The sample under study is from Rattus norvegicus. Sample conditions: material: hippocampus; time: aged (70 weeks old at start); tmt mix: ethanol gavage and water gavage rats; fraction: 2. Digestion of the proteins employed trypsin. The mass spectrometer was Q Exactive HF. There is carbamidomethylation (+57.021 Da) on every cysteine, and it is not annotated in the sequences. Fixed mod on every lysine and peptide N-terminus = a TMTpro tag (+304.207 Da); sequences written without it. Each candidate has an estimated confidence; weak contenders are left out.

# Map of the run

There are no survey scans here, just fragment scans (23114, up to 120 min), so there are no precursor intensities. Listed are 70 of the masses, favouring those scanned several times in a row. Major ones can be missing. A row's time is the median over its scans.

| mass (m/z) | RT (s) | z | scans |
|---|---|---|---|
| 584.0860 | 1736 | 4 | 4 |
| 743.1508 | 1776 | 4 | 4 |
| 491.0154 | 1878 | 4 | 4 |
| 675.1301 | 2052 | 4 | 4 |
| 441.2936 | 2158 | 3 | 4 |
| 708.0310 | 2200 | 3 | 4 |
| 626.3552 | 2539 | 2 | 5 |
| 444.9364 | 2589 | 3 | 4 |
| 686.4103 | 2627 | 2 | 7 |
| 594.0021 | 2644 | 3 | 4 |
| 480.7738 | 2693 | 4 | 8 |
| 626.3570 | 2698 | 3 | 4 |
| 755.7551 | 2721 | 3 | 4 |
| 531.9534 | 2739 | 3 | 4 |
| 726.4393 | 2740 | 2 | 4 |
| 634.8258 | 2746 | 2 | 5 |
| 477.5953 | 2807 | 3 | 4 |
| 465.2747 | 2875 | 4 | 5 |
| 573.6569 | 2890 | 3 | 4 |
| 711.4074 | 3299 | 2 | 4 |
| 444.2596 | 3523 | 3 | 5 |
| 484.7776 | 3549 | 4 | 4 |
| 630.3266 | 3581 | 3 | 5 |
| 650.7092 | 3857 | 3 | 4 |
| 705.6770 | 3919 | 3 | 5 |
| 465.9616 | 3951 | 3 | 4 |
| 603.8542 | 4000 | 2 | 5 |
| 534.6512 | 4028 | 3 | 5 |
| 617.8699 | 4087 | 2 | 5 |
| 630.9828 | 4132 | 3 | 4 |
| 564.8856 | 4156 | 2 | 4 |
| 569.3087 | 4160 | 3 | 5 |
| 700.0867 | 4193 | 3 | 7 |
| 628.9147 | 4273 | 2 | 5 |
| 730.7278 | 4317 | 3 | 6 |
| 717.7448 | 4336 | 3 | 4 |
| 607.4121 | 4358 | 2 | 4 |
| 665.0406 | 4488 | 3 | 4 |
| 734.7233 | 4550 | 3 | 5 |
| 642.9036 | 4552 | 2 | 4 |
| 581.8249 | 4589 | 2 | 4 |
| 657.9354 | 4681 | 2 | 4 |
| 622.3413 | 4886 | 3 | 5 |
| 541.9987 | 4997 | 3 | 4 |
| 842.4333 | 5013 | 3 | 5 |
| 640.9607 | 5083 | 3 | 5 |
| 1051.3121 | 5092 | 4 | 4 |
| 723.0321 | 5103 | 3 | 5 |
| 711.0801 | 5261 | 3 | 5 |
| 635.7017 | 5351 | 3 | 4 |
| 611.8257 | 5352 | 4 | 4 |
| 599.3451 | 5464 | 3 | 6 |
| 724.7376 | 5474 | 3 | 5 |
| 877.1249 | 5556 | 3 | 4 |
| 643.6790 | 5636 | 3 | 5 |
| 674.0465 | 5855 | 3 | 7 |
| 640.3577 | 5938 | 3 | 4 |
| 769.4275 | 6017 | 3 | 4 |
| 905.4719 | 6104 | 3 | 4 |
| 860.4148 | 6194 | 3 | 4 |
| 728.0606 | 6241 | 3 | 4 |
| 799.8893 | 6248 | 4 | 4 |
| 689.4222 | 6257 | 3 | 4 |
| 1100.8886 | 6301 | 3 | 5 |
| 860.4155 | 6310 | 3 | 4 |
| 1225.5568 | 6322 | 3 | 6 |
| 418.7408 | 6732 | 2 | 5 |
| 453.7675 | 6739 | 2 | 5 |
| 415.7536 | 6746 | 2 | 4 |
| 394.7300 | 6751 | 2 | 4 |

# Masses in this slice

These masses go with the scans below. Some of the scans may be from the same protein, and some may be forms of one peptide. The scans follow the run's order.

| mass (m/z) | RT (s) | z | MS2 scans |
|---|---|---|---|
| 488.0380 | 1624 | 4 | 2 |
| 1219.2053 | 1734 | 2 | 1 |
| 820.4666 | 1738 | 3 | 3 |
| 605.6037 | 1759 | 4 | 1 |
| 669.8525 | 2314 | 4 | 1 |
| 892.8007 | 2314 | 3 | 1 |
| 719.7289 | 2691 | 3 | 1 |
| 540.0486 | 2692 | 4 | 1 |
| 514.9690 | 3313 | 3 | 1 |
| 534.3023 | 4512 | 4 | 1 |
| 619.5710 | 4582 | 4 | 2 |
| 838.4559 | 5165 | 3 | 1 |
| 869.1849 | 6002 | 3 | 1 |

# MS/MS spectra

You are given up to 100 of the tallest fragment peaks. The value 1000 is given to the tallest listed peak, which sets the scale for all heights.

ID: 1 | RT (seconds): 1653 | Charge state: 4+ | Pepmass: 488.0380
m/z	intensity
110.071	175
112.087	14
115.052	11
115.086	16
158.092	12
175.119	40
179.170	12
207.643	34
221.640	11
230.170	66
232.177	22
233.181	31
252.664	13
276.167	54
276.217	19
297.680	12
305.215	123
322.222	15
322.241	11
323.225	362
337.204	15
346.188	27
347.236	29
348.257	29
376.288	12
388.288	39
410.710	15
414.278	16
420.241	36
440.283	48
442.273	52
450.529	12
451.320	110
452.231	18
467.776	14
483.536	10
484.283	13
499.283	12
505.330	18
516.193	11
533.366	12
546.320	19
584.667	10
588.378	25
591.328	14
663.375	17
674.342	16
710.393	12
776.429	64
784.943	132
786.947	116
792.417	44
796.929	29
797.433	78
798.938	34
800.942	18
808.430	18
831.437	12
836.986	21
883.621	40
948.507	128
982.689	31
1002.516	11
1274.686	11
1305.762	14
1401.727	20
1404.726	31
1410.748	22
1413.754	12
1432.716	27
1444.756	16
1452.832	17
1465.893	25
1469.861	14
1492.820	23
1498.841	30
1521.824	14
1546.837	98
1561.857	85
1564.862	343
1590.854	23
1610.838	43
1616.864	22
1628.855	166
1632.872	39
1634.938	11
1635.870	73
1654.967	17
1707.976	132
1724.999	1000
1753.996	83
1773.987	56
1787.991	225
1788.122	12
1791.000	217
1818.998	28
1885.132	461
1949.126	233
Interpreted peaks: 451.320 (y1); 883.621 (y2); 982.689 (y3); 420.241 (b1); 346.188 (b3^2); 410.710 (b4^2); 1465.893 (y7-CH4SO); 674.342 (b3-NH3); 1002.516 (b6-CH4SO); 663.375 (a3); 483.536 (p-H2O^4); 1949.126 (p); 112.087 (immonium R-NH3); 305.215 (tag ion)
Putative IDs:
1) DRDEM(+15.99)VKK [90%]
Source protein: Plasma membrane calcium-transporting ATPase 2 (Atp2b2, P11506)

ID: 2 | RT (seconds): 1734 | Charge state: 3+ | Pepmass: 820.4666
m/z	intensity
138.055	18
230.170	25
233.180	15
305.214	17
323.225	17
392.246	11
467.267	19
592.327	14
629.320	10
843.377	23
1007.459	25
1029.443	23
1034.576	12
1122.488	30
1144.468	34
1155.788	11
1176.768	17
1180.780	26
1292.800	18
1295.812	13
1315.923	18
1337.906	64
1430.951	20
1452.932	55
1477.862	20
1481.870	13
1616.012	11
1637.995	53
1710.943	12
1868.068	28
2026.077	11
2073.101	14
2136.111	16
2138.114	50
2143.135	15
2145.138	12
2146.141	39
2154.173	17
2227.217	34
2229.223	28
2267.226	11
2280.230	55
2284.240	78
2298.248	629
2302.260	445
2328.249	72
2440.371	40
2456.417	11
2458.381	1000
Interpreted peaks: 1315.923 (y3); 1430.951 (y4); 1868.068 (y9); 1034.576 (y11^2); 392.246 (b1); 592.327 (b3); 843.377 (b6); 1029.443 (b8); 1144.468 (b9); 305.214 (tag ion)
Putative IDs:
1) SAEGGDADDKKK plus a sodium ion in place of a proton (+21.982 Da), site not determined [40%]
2) something else [60%]
Source protein: Plasma membrane calcium-transporting ATPase 2 (Atp2b2, P11506), if the peptide is right

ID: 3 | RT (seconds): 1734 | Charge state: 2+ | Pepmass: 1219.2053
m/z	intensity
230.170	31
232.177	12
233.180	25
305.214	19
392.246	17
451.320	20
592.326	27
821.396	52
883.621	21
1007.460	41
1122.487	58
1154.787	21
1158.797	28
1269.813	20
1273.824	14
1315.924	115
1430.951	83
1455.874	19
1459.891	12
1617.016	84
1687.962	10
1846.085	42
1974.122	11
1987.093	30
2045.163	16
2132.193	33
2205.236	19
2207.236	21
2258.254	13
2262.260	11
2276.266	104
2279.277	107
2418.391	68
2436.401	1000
Interpreted peaks: 451.320 (y1); 883.621 (y2); 1315.924 (y3); 1430.951 (y4); 1617.016 (y6); 1846.085 (y9); 392.246 (b1); 592.326 (b3); 821.396 (b6); 1007.460 (b8); 1122.487 (b9); 1987.093 (b11); 305.214 (tag ion)
Putative IDs:
1) SAEGGDADDKKK [99%]
Source protein: Plasma membrane calcium-transporting ATPase 2 (Atp2b2, P11506)

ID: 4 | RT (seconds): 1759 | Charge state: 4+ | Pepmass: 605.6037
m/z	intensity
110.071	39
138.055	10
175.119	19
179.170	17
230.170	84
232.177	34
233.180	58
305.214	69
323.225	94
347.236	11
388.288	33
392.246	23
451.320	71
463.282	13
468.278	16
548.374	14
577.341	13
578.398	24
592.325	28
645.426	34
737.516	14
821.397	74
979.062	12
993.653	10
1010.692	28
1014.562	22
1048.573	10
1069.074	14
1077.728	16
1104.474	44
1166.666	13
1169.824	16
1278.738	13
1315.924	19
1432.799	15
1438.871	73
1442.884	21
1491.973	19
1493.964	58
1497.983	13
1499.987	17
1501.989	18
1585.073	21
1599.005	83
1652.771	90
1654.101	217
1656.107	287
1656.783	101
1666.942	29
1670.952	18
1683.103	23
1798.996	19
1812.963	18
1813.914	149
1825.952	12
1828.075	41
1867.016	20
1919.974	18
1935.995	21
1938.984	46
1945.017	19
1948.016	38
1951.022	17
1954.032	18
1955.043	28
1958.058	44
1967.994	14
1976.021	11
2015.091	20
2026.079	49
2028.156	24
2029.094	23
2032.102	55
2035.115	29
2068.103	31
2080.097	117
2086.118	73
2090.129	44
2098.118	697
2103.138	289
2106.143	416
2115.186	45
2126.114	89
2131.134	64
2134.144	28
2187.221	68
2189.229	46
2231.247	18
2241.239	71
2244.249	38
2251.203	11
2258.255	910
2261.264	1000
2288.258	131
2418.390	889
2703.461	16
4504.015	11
Interpreted peaks: 451.320 (y1); 1315.924 (y3); 1599.005 (y6); 1828.075 (y9); 979.062 (y10^2); 2028.156 (y11); 392.246 (b1); 463.282 (b2); 592.325 (b3); 821.397 (b6); 1104.474 (b9); 305.214 (tag ion)
Putative IDs:
1) SAEGGDAD(-18.01)DKKK [20%]
2) SAEGGDADD(-18.01)KKK [20%]
3) something else [60%]
The doubt is over which residue is modified.
Source protein: Plasma membrane calcium-transporting ATPase 2 (Atp2b2, P11506), if the peptide is right

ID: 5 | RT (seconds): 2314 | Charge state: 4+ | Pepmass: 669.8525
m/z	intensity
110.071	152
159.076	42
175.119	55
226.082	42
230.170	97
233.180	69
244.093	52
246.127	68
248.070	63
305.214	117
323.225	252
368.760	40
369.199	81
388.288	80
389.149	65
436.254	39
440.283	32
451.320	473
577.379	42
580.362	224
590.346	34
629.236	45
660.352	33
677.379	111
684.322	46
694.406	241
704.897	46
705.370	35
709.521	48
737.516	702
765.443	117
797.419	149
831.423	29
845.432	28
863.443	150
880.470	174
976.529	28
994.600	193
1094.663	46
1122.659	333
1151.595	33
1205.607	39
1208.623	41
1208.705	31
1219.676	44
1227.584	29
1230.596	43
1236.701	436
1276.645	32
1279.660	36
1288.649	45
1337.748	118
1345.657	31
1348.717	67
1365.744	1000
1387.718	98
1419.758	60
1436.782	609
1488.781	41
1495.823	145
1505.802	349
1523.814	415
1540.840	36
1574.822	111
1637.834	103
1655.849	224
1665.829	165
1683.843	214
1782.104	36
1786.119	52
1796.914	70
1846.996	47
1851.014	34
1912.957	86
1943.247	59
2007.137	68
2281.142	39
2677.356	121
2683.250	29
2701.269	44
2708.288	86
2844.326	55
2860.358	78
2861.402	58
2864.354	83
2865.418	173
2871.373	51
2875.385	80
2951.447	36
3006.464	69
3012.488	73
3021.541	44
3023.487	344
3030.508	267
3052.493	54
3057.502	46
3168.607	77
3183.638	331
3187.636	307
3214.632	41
Interpreted peaks: 451.320 (y1); 580.362 (y2); 694.406 (y3); 765.443 (y4); 880.470 (y5); 737.516 (b1); 994.600 (b3); 1122.659 (b4); 1236.701 (b5); 1365.744 (b6); 1436.782 (b7); 1523.814 (b8); 1683.843 (b9); 1796.914 (b10); 677.379 (y3-NH3); 863.443 (y5-NH3); 976.529 (y6-NH3); 1219.676 (b5-NH3); 1348.717 (b6-NH3); 1419.758 (b7-NH3); 1505.802 (b8-H2O); 1665.829 (b9-H2O); 709.521 (a1); 1094.663 (a4); 1208.705 (a5); 1337.748 (a6); 1495.823 (a8); 1655.849 (a9); 159.076 (internal-AS); 226.082 (internal-NE-H2O); 244.093 (internal-NE); 248.070 (internal-SC); 389.149 (internal-CID); 629.236 (internal-PCQNE); 305.214 (tag ion)
Putative IDs:
1) KPCQNEASCIDANEK [99%]
Source protein: Delta and Notch-like epidermal growth factor-related receptor (Dner, A0A1W2Q656)

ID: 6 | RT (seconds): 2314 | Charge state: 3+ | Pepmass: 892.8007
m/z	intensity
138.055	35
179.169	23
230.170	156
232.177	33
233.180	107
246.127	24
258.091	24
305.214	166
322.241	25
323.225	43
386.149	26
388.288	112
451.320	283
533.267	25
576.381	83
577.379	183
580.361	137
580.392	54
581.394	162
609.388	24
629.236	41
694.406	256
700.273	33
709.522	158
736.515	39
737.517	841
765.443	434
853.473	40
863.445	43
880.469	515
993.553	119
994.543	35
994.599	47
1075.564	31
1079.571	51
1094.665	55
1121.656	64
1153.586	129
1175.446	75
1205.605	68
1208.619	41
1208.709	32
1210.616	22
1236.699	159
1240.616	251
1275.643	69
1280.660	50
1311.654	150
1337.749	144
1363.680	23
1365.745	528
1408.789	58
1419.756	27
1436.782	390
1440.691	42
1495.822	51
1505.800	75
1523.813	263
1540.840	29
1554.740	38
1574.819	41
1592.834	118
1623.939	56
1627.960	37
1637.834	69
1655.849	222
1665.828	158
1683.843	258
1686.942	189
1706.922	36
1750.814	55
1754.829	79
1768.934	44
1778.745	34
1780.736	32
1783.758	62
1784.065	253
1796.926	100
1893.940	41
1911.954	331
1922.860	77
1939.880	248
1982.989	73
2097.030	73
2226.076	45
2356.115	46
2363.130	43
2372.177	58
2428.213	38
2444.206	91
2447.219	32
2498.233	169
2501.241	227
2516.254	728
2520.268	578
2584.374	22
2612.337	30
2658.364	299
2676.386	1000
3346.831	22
The same neutral mass as scan 5, in a different charge state and at about the same time. Shared peaks include scan 5's b8, b9, b10, y1, y2, y3, y4 and y5.
Interpreted peaks: 451.320 (y1); 580.361 (y2); 694.406 (y3); 765.443 (y4); 880.469 (y5); 993.553 (y6); 1153.586 (y7); 1240.616 (y8); 1311.654 (y9); 1440.691 (y10); 1554.740 (y11); 1939.880 (y14); 737.517 (b1); 994.599 (b3); 1236.699 (b5); 1365.745 (b6); 1436.782 (b7); 1523.813 (b8); 1683.843 (b9); 1796.926 (b10); 1911.954 (b11); 1982.989 (b12); 2097.030 (b13); 2226.076 (b14); 863.445 (y5-NH3); 1922.860 (y14-NH3); 1419.756 (b7-NH3); 1505.800 (b8-H2O); 1665.828 (b9-H2O); 1893.940 (b11-H2O); 709.522 (a1); 1208.709 (a5); 1337.749 (a6); 1408.789 (a7); 1495.822 (a8); 1655.849 (a9); 1768.934 (a10); 2676.386 (p); 258.091 (internal-PC); 386.149 (internal-PCQ); 629.236 (internal-PCQNE); 700.273 (internal-PCQNEA); 305.214 (tag ion)
Putative IDs:
1) KPCQNEASCIDANEK [99%]
Source protein: Delta and Notch-like epidermal growth factor-related receptor (Dner, A0A1W2Q656)

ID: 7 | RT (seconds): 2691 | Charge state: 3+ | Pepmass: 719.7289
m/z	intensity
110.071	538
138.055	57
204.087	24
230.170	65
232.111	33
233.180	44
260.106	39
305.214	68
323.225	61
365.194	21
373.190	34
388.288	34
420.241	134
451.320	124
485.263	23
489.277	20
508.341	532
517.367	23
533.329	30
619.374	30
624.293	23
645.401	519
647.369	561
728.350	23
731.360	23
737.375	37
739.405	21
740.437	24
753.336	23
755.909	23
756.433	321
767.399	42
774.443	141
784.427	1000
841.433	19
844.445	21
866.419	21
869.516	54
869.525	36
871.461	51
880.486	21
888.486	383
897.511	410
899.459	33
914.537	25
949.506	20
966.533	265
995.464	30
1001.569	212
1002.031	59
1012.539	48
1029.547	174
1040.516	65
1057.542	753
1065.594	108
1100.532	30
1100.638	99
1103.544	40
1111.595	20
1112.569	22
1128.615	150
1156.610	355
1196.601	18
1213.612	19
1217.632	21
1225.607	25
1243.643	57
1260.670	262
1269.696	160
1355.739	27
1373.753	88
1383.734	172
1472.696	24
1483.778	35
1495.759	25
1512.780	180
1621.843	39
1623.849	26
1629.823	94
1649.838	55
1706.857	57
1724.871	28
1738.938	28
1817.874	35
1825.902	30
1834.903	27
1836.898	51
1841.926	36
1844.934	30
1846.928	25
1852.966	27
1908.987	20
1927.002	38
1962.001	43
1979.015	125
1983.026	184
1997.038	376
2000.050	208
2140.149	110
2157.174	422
Interpreted peaks: 451.320 (y1); 508.341 (y2); 645.401 (y3); 774.443 (y4); 888.486 (y5); 1001.569 (y6); 1100.638 (y7); 1260.670 (y8); 1373.753 (y9); 755.909 (y10^2); 420.241 (b1); 533.329 (b2); 647.369 (b3); 784.427 (b4); 897.511 (b5); 1057.542 (b6); 1156.610 (b7); 1269.696 (b8); 1383.734 (b9); 1512.780 (b10); 1649.838 (b11); 1706.857 (b12); 756.433 (y4-H2O); 871.461 (y5-NH3); 1243.643 (y8-NH3); 1355.739 (y9-H2O); 767.399 (b4-NH3); 880.486 (b5-NH3); 1040.516 (b6-NH3); 1495.759 (b10-NH3); 619.374 (a3); 869.516 (a5); 1029.547 (a6); 1128.615 (a7); 1621.843 (a11); 2157.174 (p); 232.111 (internal-CV-CO); 260.106 (internal-CV); 365.194 (internal-LNH); 373.190 (internal-ICV); 110.071 (immonium H); 305.214 (tag ion)
Putative IDs:
1) DLNHICVINEHGK [99%]
Source protein: Phosphoribosyl transferase domain containing 1 (Prtfdc1, A0ABK0LLE0)

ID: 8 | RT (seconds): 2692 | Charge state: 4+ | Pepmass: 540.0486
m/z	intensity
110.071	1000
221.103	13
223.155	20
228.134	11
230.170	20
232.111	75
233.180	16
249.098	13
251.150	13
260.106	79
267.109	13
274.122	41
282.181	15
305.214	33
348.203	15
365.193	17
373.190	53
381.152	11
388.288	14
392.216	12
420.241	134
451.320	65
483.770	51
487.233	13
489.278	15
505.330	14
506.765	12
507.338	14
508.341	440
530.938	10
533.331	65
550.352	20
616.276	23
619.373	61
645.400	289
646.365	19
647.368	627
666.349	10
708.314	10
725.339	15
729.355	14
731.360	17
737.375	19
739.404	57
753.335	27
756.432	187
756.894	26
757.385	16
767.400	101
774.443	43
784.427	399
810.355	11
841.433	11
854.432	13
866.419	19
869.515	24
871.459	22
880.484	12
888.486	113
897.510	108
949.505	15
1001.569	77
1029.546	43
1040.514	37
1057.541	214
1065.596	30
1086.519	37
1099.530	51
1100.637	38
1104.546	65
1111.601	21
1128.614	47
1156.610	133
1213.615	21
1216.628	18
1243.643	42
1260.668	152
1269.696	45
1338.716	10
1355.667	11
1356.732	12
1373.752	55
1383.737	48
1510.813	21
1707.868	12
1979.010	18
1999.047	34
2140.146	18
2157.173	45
The same neutral mass as scan 7, at another charge and at about the same time. The peaks in common include scan 7's y2, y3, y4, y5, y6, y7, y8 and y9.
Interpreted peaks: 451.320 (y1); 508.341 (y2); 645.400 (y3); 774.443 (y4); 888.486 (y5); 1001.569 (y6); 1100.637 (y7); 1260.668 (y8); 1373.752 (y9); 1510.813 (y10); 420.241 (b1); 533.331 (b2); 647.368 (b3); 784.427 (b4); 897.510 (b5); 1057.541 (b6); 1156.610 (b7); 1269.696 (b8); 1383.737 (b9); 756.894 (b10^2); 756.432 (y4-H2O); 871.459 (y5-NH3); 1243.643 (y8-NH3); 1356.732 (y9-NH3); 767.400 (b4-NH3); 880.484 (b5-NH3); 1040.514 (b6-NH3); 505.330 (a2); 619.373 (a3); 869.515 (a5); 1029.546 (a6); 1128.614 (a7); 2157.173 (p); 223.155 (internal-HI-CO); 228.134 (internal-LN); 232.111 (internal-CV-CO); 249.098 (internal-EH-H2O); 251.150 (internal-HI); 260.106 (internal-CV); 267.109 (internal-EH); 274.122 (internal-IC); 365.193 (internal-LNH); 373.190 (internal-ICV); 381.152 (internal-NEH); 487.233 (internal-CVIN); 110.071 (immonium H); 305.214 (tag ion)
Putative IDs:
1) DLNHICVINEHGK [99%]
Source protein: Phosphoribosyl transferase domain containing 1 (Prtfdc1, A0ABK0LLE0)

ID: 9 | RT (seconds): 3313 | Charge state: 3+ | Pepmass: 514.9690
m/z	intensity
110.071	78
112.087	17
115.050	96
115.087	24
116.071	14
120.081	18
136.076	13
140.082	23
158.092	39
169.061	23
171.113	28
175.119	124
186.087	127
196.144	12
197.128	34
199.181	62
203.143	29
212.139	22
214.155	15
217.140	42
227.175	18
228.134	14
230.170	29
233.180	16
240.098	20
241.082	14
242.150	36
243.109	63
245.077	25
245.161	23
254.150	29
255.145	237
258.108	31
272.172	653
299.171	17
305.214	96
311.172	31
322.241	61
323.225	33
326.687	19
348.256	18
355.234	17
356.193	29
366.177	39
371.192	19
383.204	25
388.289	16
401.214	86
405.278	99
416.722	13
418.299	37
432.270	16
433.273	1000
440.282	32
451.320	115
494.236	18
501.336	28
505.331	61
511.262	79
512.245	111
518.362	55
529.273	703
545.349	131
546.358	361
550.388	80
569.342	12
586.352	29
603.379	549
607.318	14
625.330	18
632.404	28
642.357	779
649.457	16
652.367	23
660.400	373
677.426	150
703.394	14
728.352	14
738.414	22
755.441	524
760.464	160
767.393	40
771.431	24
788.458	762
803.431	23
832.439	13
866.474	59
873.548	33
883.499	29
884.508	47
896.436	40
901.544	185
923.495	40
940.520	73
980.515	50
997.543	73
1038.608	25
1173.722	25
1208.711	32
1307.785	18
Interpreted peaks: 175.119 (y1); 272.172 (y2); 401.214 (y3); 529.273 (y4); 642.357 (y5); 755.441 (y6); 883.499 (y7); 940.520 (y8); 997.543 (y9); 433.273 (b1); 546.358 (b2); 603.379 (b3); 660.400 (b4); 788.458 (b5); 901.544 (b6); 158.092 (y1-NH3); 255.145 (y2-NH3); 383.204 (y3-H2O); 511.262 (y4-H2O); 512.245 (y4-NH3); 625.330 (y5-NH3); 738.414 (y6-NH3); 866.474 (y7-NH3); 923.495 (y8-NH3); 980.515 (y9-NH3); 586.352 (b3-NH3); 771.431 (b5-NH3); 884.508 (b6-NH3); 405.278 (a1); 518.362 (a2); 632.404 (a4); 760.464 (a5); 873.548 (a6); 115.050 (internal-GG); 171.113 (internal-LG); 186.087 (internal-GQ); 199.181 (internal-LI-CO); 214.155 (internal-QL-CO); 227.175 (internal-LI); 228.134 (internal-LGG); 240.098 (internal-QE-H2O); 242.150 (internal-QL); 243.109 (internal-GGQ); 258.108 (internal-QE); 299.171 (internal-GQL); 355.234 (internal-QLI); 356.193 (internal-LGGQ); 371.192 (internal-IQE); 112.087 (immonium R-NH3); 305.214 (tag ion)
Putative IDs:
1) QLGGQLIQEPR [99%]
Source protein: Netrin receptor UNC5A (Unc5a, O08721)

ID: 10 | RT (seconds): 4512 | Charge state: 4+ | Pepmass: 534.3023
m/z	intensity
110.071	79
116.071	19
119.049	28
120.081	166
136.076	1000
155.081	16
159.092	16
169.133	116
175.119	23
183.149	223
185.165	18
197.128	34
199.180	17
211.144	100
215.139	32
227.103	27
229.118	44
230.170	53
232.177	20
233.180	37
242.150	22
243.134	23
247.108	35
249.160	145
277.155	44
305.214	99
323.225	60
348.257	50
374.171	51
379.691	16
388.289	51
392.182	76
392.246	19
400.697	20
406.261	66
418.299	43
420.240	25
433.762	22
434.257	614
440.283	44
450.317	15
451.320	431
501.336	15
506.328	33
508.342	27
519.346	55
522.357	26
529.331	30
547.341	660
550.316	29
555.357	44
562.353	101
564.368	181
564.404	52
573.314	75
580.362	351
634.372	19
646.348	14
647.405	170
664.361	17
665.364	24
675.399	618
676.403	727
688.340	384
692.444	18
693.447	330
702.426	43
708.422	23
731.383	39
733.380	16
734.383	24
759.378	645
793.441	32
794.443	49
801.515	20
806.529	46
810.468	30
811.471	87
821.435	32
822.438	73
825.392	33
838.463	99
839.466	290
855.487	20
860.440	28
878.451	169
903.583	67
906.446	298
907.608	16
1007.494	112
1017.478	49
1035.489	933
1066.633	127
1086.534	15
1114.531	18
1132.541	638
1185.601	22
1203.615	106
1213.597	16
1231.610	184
Interpreted peaks: 451.320 (y1); 580.362 (y2); 693.447 (y3); 806.529 (y4); 903.583 (y5); 573.314 (b2); 688.340 (b3); 759.378 (b4); 906.446 (b5); 1035.489 (b6); 1132.541 (b7); 1231.610 (b8); 562.353 (y2-H2O); 1017.478 (b6-H2O); 1114.531 (b7-H2O); 1213.597 (b8-H2O); 731.383 (a4); 878.451 (a5); 1007.494 (a6); 1203.615 (a8); 374.171 (internal-FEP); 110.071 (immonium H); 120.081 (immonium F); 305.214 (tag ion)
Putative IDs:
1) MHDAFEPVPILEK [99%]
Source protein: VPS39 subunit of HOPS complex (Vps39, A0A8I6A3C4)

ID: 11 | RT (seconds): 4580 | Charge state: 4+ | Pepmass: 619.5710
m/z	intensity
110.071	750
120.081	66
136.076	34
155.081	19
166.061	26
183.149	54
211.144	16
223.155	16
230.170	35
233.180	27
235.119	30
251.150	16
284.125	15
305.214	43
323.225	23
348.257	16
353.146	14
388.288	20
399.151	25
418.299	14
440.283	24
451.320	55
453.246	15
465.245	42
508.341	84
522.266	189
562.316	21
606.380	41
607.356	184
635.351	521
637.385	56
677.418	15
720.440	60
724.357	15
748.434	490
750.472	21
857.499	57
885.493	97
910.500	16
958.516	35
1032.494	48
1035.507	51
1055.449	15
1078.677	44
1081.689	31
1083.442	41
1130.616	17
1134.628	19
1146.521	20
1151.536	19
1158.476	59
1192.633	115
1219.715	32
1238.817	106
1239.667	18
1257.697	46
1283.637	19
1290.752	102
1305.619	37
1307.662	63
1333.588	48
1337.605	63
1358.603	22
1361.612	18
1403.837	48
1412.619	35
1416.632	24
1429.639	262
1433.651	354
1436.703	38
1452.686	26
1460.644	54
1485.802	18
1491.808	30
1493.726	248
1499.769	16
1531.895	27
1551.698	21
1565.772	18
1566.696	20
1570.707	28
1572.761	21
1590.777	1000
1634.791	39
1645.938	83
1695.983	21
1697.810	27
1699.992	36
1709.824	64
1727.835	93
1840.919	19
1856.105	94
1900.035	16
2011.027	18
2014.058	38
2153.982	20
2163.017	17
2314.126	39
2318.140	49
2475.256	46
Interpreted peaks: 451.320 (y1); 508.341 (y2); 637.385 (y3); 750.472 (y4); 910.500 (y5); 1307.662 (y8); 1436.703 (y9); 1493.726 (y10); 1590.777 (y11); 1727.835 (y12); 1840.919 (y13); 2011.027 (y15); 465.245 (b1); 522.266 (b2); 635.351 (b3); 748.434 (b4); 885.493 (b5); 1305.619 (b9); 1452.686 (b10); 1565.772 (b11); 1572.761 (y11-H2O); 1709.824 (y12-H2O); 607.356 (a3); 720.440 (a4); 857.499 (a5); 2475.256 (p); 155.081 (internal-PG); 223.155 (internal-IH-CO); 235.119 (internal-HP); 251.150 (internal-IH); 284.125 (internal-PGE); 110.071 (immonium H); 120.081 (immonium F); 305.214 (tag ion)
Putative IDs:
1) CGIIHPGEDFLCLEGK, carrying a sodium ion in place of a proton (+21.982 Da) at an undetermined site [45%]
2) CGILHPGEDFLCLEGK plus a sodium ion in place of a proton (+21.982 Da), site not determined [45%]
Mass alone cannot separate the I and L versions.
Source protein: Plasma membrane calcium-transporting ATPase 2 (Atp2b2, P11506) (or a close relative)

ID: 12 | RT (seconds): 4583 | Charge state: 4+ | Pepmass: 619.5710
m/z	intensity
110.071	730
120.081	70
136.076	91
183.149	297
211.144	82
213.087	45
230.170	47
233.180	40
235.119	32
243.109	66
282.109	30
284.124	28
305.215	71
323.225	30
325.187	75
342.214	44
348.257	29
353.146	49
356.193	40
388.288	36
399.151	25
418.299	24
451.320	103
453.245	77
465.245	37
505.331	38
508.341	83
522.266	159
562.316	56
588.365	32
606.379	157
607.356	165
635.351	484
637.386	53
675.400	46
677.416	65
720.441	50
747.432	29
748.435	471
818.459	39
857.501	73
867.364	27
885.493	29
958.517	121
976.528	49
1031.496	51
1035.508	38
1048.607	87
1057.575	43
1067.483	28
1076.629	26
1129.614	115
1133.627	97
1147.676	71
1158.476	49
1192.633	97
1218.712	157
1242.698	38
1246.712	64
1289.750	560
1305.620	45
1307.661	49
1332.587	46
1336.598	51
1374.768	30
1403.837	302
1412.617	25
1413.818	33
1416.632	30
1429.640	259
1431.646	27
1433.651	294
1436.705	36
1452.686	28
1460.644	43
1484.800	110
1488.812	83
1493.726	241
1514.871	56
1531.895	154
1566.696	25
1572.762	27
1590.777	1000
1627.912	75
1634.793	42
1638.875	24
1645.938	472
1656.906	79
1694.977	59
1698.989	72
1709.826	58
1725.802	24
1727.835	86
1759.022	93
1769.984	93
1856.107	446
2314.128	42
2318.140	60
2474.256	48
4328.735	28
Interpreted peaks: 451.320 (y1); 508.341 (y2); 637.386 (y3); 1307.661 (y8); 1436.705 (y9); 1493.726 (y10); 1590.777 (y11); 1727.835 (y12); 465.245 (b1); 522.266 (b2); 635.351 (b3); 748.435 (b4); 885.493 (b5); 1305.620 (b9); 1452.686 (b10); 1725.802 (b12); 1572.762 (y11-H2O); 1709.826 (y12-H2O); 607.356 (a3); 720.441 (a4); 857.501 (a5); 284.124 (internal-PGE); 110.071 (immonium H); 120.081 (immonium F); 305.215 (tag ion)
Putative IDs:
1) CGIIHPGEDFLCLEGK, carrying a sodium ion in place of a proton (+21.982 Da) at an undetermined site [45%]
2) CGILHPGEDFLCLEGK with a sodium ion in place of a proton (+21.982 Da); the site is not settled [45%]
Mass alone cannot separate the I and L versions.
Source protein: Plasma membrane calcium-transporting ATPase 2 (Atp2b2, P11506) (or a close relative)

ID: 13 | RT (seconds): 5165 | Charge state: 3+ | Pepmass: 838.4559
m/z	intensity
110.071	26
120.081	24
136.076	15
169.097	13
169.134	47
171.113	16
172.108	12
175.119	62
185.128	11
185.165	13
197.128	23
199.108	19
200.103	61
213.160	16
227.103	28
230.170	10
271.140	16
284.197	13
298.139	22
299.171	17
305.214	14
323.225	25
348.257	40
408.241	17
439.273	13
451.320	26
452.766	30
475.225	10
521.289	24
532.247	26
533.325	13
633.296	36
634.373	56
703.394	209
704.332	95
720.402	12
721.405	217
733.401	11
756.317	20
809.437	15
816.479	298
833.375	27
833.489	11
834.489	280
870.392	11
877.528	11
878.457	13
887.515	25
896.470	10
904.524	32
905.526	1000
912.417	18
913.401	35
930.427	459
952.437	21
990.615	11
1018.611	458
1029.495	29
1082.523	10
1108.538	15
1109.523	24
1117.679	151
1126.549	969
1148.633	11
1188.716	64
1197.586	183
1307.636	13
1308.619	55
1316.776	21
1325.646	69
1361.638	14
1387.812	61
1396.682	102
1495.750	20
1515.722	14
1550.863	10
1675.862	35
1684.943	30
Interpreted peaks: 175.119 (y1); 475.225 (y5); 532.247 (y6); 633.296 (y7); 704.332 (y8); 833.375 (y9); 930.427 (y10); 1029.495 (y11); 1126.549 (y12); 1197.586 (y13); 1325.646 (y14); 1396.682 (y15); 1495.750 (y16); 521.289 (b2); 634.373 (b3); 721.405 (b4); 834.489 (b5); 905.526 (b6); 1018.611 (b7); 1117.679 (b8); 1188.716 (b9); 1316.776 (b10); 1387.812 (b11); 912.417 (y10-H2O); 913.401 (y10-NH3); 1108.538 (y12-H2O); 1109.523 (y12-NH3); 1307.636 (y14-H2O); 1308.619 (y14-NH3); 703.394 (b4-H2O); 816.479 (b5-H2O); 887.515 (b6-H2O); 877.528 (a6); 990.615 (a7); 169.097 (internal-AP); 169.134 (internal-PV-CO); 171.113 (internal-VA); 172.108 (internal-AQ-CO); 185.128 (internal-LA); 185.165 (internal-LV-CO); 197.128 (internal-PV); 199.108 (internal-PE-CO); 200.103 (internal-AQ); 213.160 (internal-LV); 227.103 (internal-PE); 271.140 (internal-AQA); 284.197 (internal-ALV); 298.139 (internal-PEA); 299.171 (internal-VAQ); 305.214 (tag ion)
Putative IDs:
1) SELSLALVAQAPVPEATGGAGDR [99%]
Source protein: Rho family-interacting cell polarization regulator 1 (Ripor1, Q4FZU8)

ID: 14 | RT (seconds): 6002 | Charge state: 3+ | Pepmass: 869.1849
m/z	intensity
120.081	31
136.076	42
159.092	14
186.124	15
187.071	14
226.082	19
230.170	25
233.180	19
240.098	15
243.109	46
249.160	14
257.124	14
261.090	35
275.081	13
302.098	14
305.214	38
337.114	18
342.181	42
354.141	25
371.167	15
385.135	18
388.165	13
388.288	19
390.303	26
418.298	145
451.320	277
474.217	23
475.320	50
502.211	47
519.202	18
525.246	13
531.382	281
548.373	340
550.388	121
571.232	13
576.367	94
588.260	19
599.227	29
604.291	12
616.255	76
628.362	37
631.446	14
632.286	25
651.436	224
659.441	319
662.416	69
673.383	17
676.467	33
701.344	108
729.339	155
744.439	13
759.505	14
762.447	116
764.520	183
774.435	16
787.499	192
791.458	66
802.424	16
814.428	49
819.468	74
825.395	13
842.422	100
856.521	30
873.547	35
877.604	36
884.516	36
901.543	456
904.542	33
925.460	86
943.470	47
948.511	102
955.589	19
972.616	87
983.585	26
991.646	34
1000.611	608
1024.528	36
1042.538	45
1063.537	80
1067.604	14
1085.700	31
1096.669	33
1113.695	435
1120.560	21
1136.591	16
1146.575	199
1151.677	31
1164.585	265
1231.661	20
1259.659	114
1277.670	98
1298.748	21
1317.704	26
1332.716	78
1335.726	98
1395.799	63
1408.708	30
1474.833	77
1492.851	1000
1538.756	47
Interpreted peaks: 451.320 (y1); 550.388 (y2); 651.436 (y3); 764.520 (y4); 877.604 (y5); 991.646 (y6); 1151.677 (y7); 1298.748 (y8); 1395.799 (y9); 1492.851 (y10); 418.298 (b1); 531.382 (b2); 659.441 (b3); 787.499 (b4); 901.543 (b5); 1000.611 (b6); 1113.695 (b7); 1474.833 (y10-H2O); 884.516 (b5-NH3); 983.585 (b6-NH3); 1096.669 (b7-NH3); 390.303 (a1); 631.446 (a3); 759.505 (a4); 873.547 (a5); 972.616 (a6); 1085.700 (a7); 243.109 (internal-QN); 257.124 (internal-QQ); 275.081 (internal-CN); 342.181 (internal-PPF); 371.167 (internal-QQN); 388.165 (internal-CNL); 502.211 (internal-PPFC); 519.202 (internal-PFCN); 616.255 (internal-PPFCN); 632.286 (internal-PFCNL); 729.339 (internal-PPFCNL); 120.081 (immonium F); 305.214 (tag ion)
Putative IDs:
1) LIQQNVIPPFCNLLTVK [99%]
Source protein: Karyopherin subunit alpha 4 (Kpna4, F7FQB8)

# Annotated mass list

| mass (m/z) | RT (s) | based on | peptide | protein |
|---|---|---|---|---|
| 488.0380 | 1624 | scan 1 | DRDEM(+15.99)VKK | Atp2b2 |
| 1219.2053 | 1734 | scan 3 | SAEGGDADDKKK | Atp2b2 |
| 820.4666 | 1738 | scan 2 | SAEGGDADDKKK, carrying a sodium ion in place of a proton (+21.982 Da) at an undetermined site (only a guess) | Atp2b2, if the peptide is right |
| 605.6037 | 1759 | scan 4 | SAEGGDAD(-18.01)DKKK (only a guess) | Atp2b2, if the peptide is right |
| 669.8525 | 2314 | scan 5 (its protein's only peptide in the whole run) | KPCQNEASCIDANEK | Dner (rests on one peptide) |
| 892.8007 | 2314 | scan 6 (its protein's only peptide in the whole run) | KPCQNEASCIDANEK | Dner (rests on one peptide) |
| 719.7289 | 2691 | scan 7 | DLNHICVINEHGK | Prtfdc1 |
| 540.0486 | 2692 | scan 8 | DLNHICVINEHGK | Prtfdc1 |
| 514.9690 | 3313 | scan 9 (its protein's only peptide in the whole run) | QLGGQLIQEPR | Unc5a (rests on one peptide) |
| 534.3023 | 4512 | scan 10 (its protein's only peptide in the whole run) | MHDAFEPVPILEK | Vps39 (rests on one peptide) |
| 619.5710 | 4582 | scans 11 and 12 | CGIIHPGEDFLCLEGK + a sodium ion in place of a proton (+21.982 Da) (site open) (I or L uncertain) | Atp2b2 (or a close relative) |
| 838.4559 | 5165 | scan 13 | SELSLALVAQAPVPEATGGAGDR | Ripor1 |
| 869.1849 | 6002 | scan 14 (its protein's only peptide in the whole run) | LIQQNVIPPFCNLLTVK | Kpna4 (rests on one peptide) |

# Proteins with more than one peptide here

- Scans 1, 3, 11 and 12: 3 peptides of Plasma membrane calcium-transporting ATPase 2 (Atp2b2, P11506). These scans cover residues 364-375, 652-659 and 745-760 of its 1243 residues. 1 of the peptides could also come from a close relative. Scans 2 and 4 may belong here too.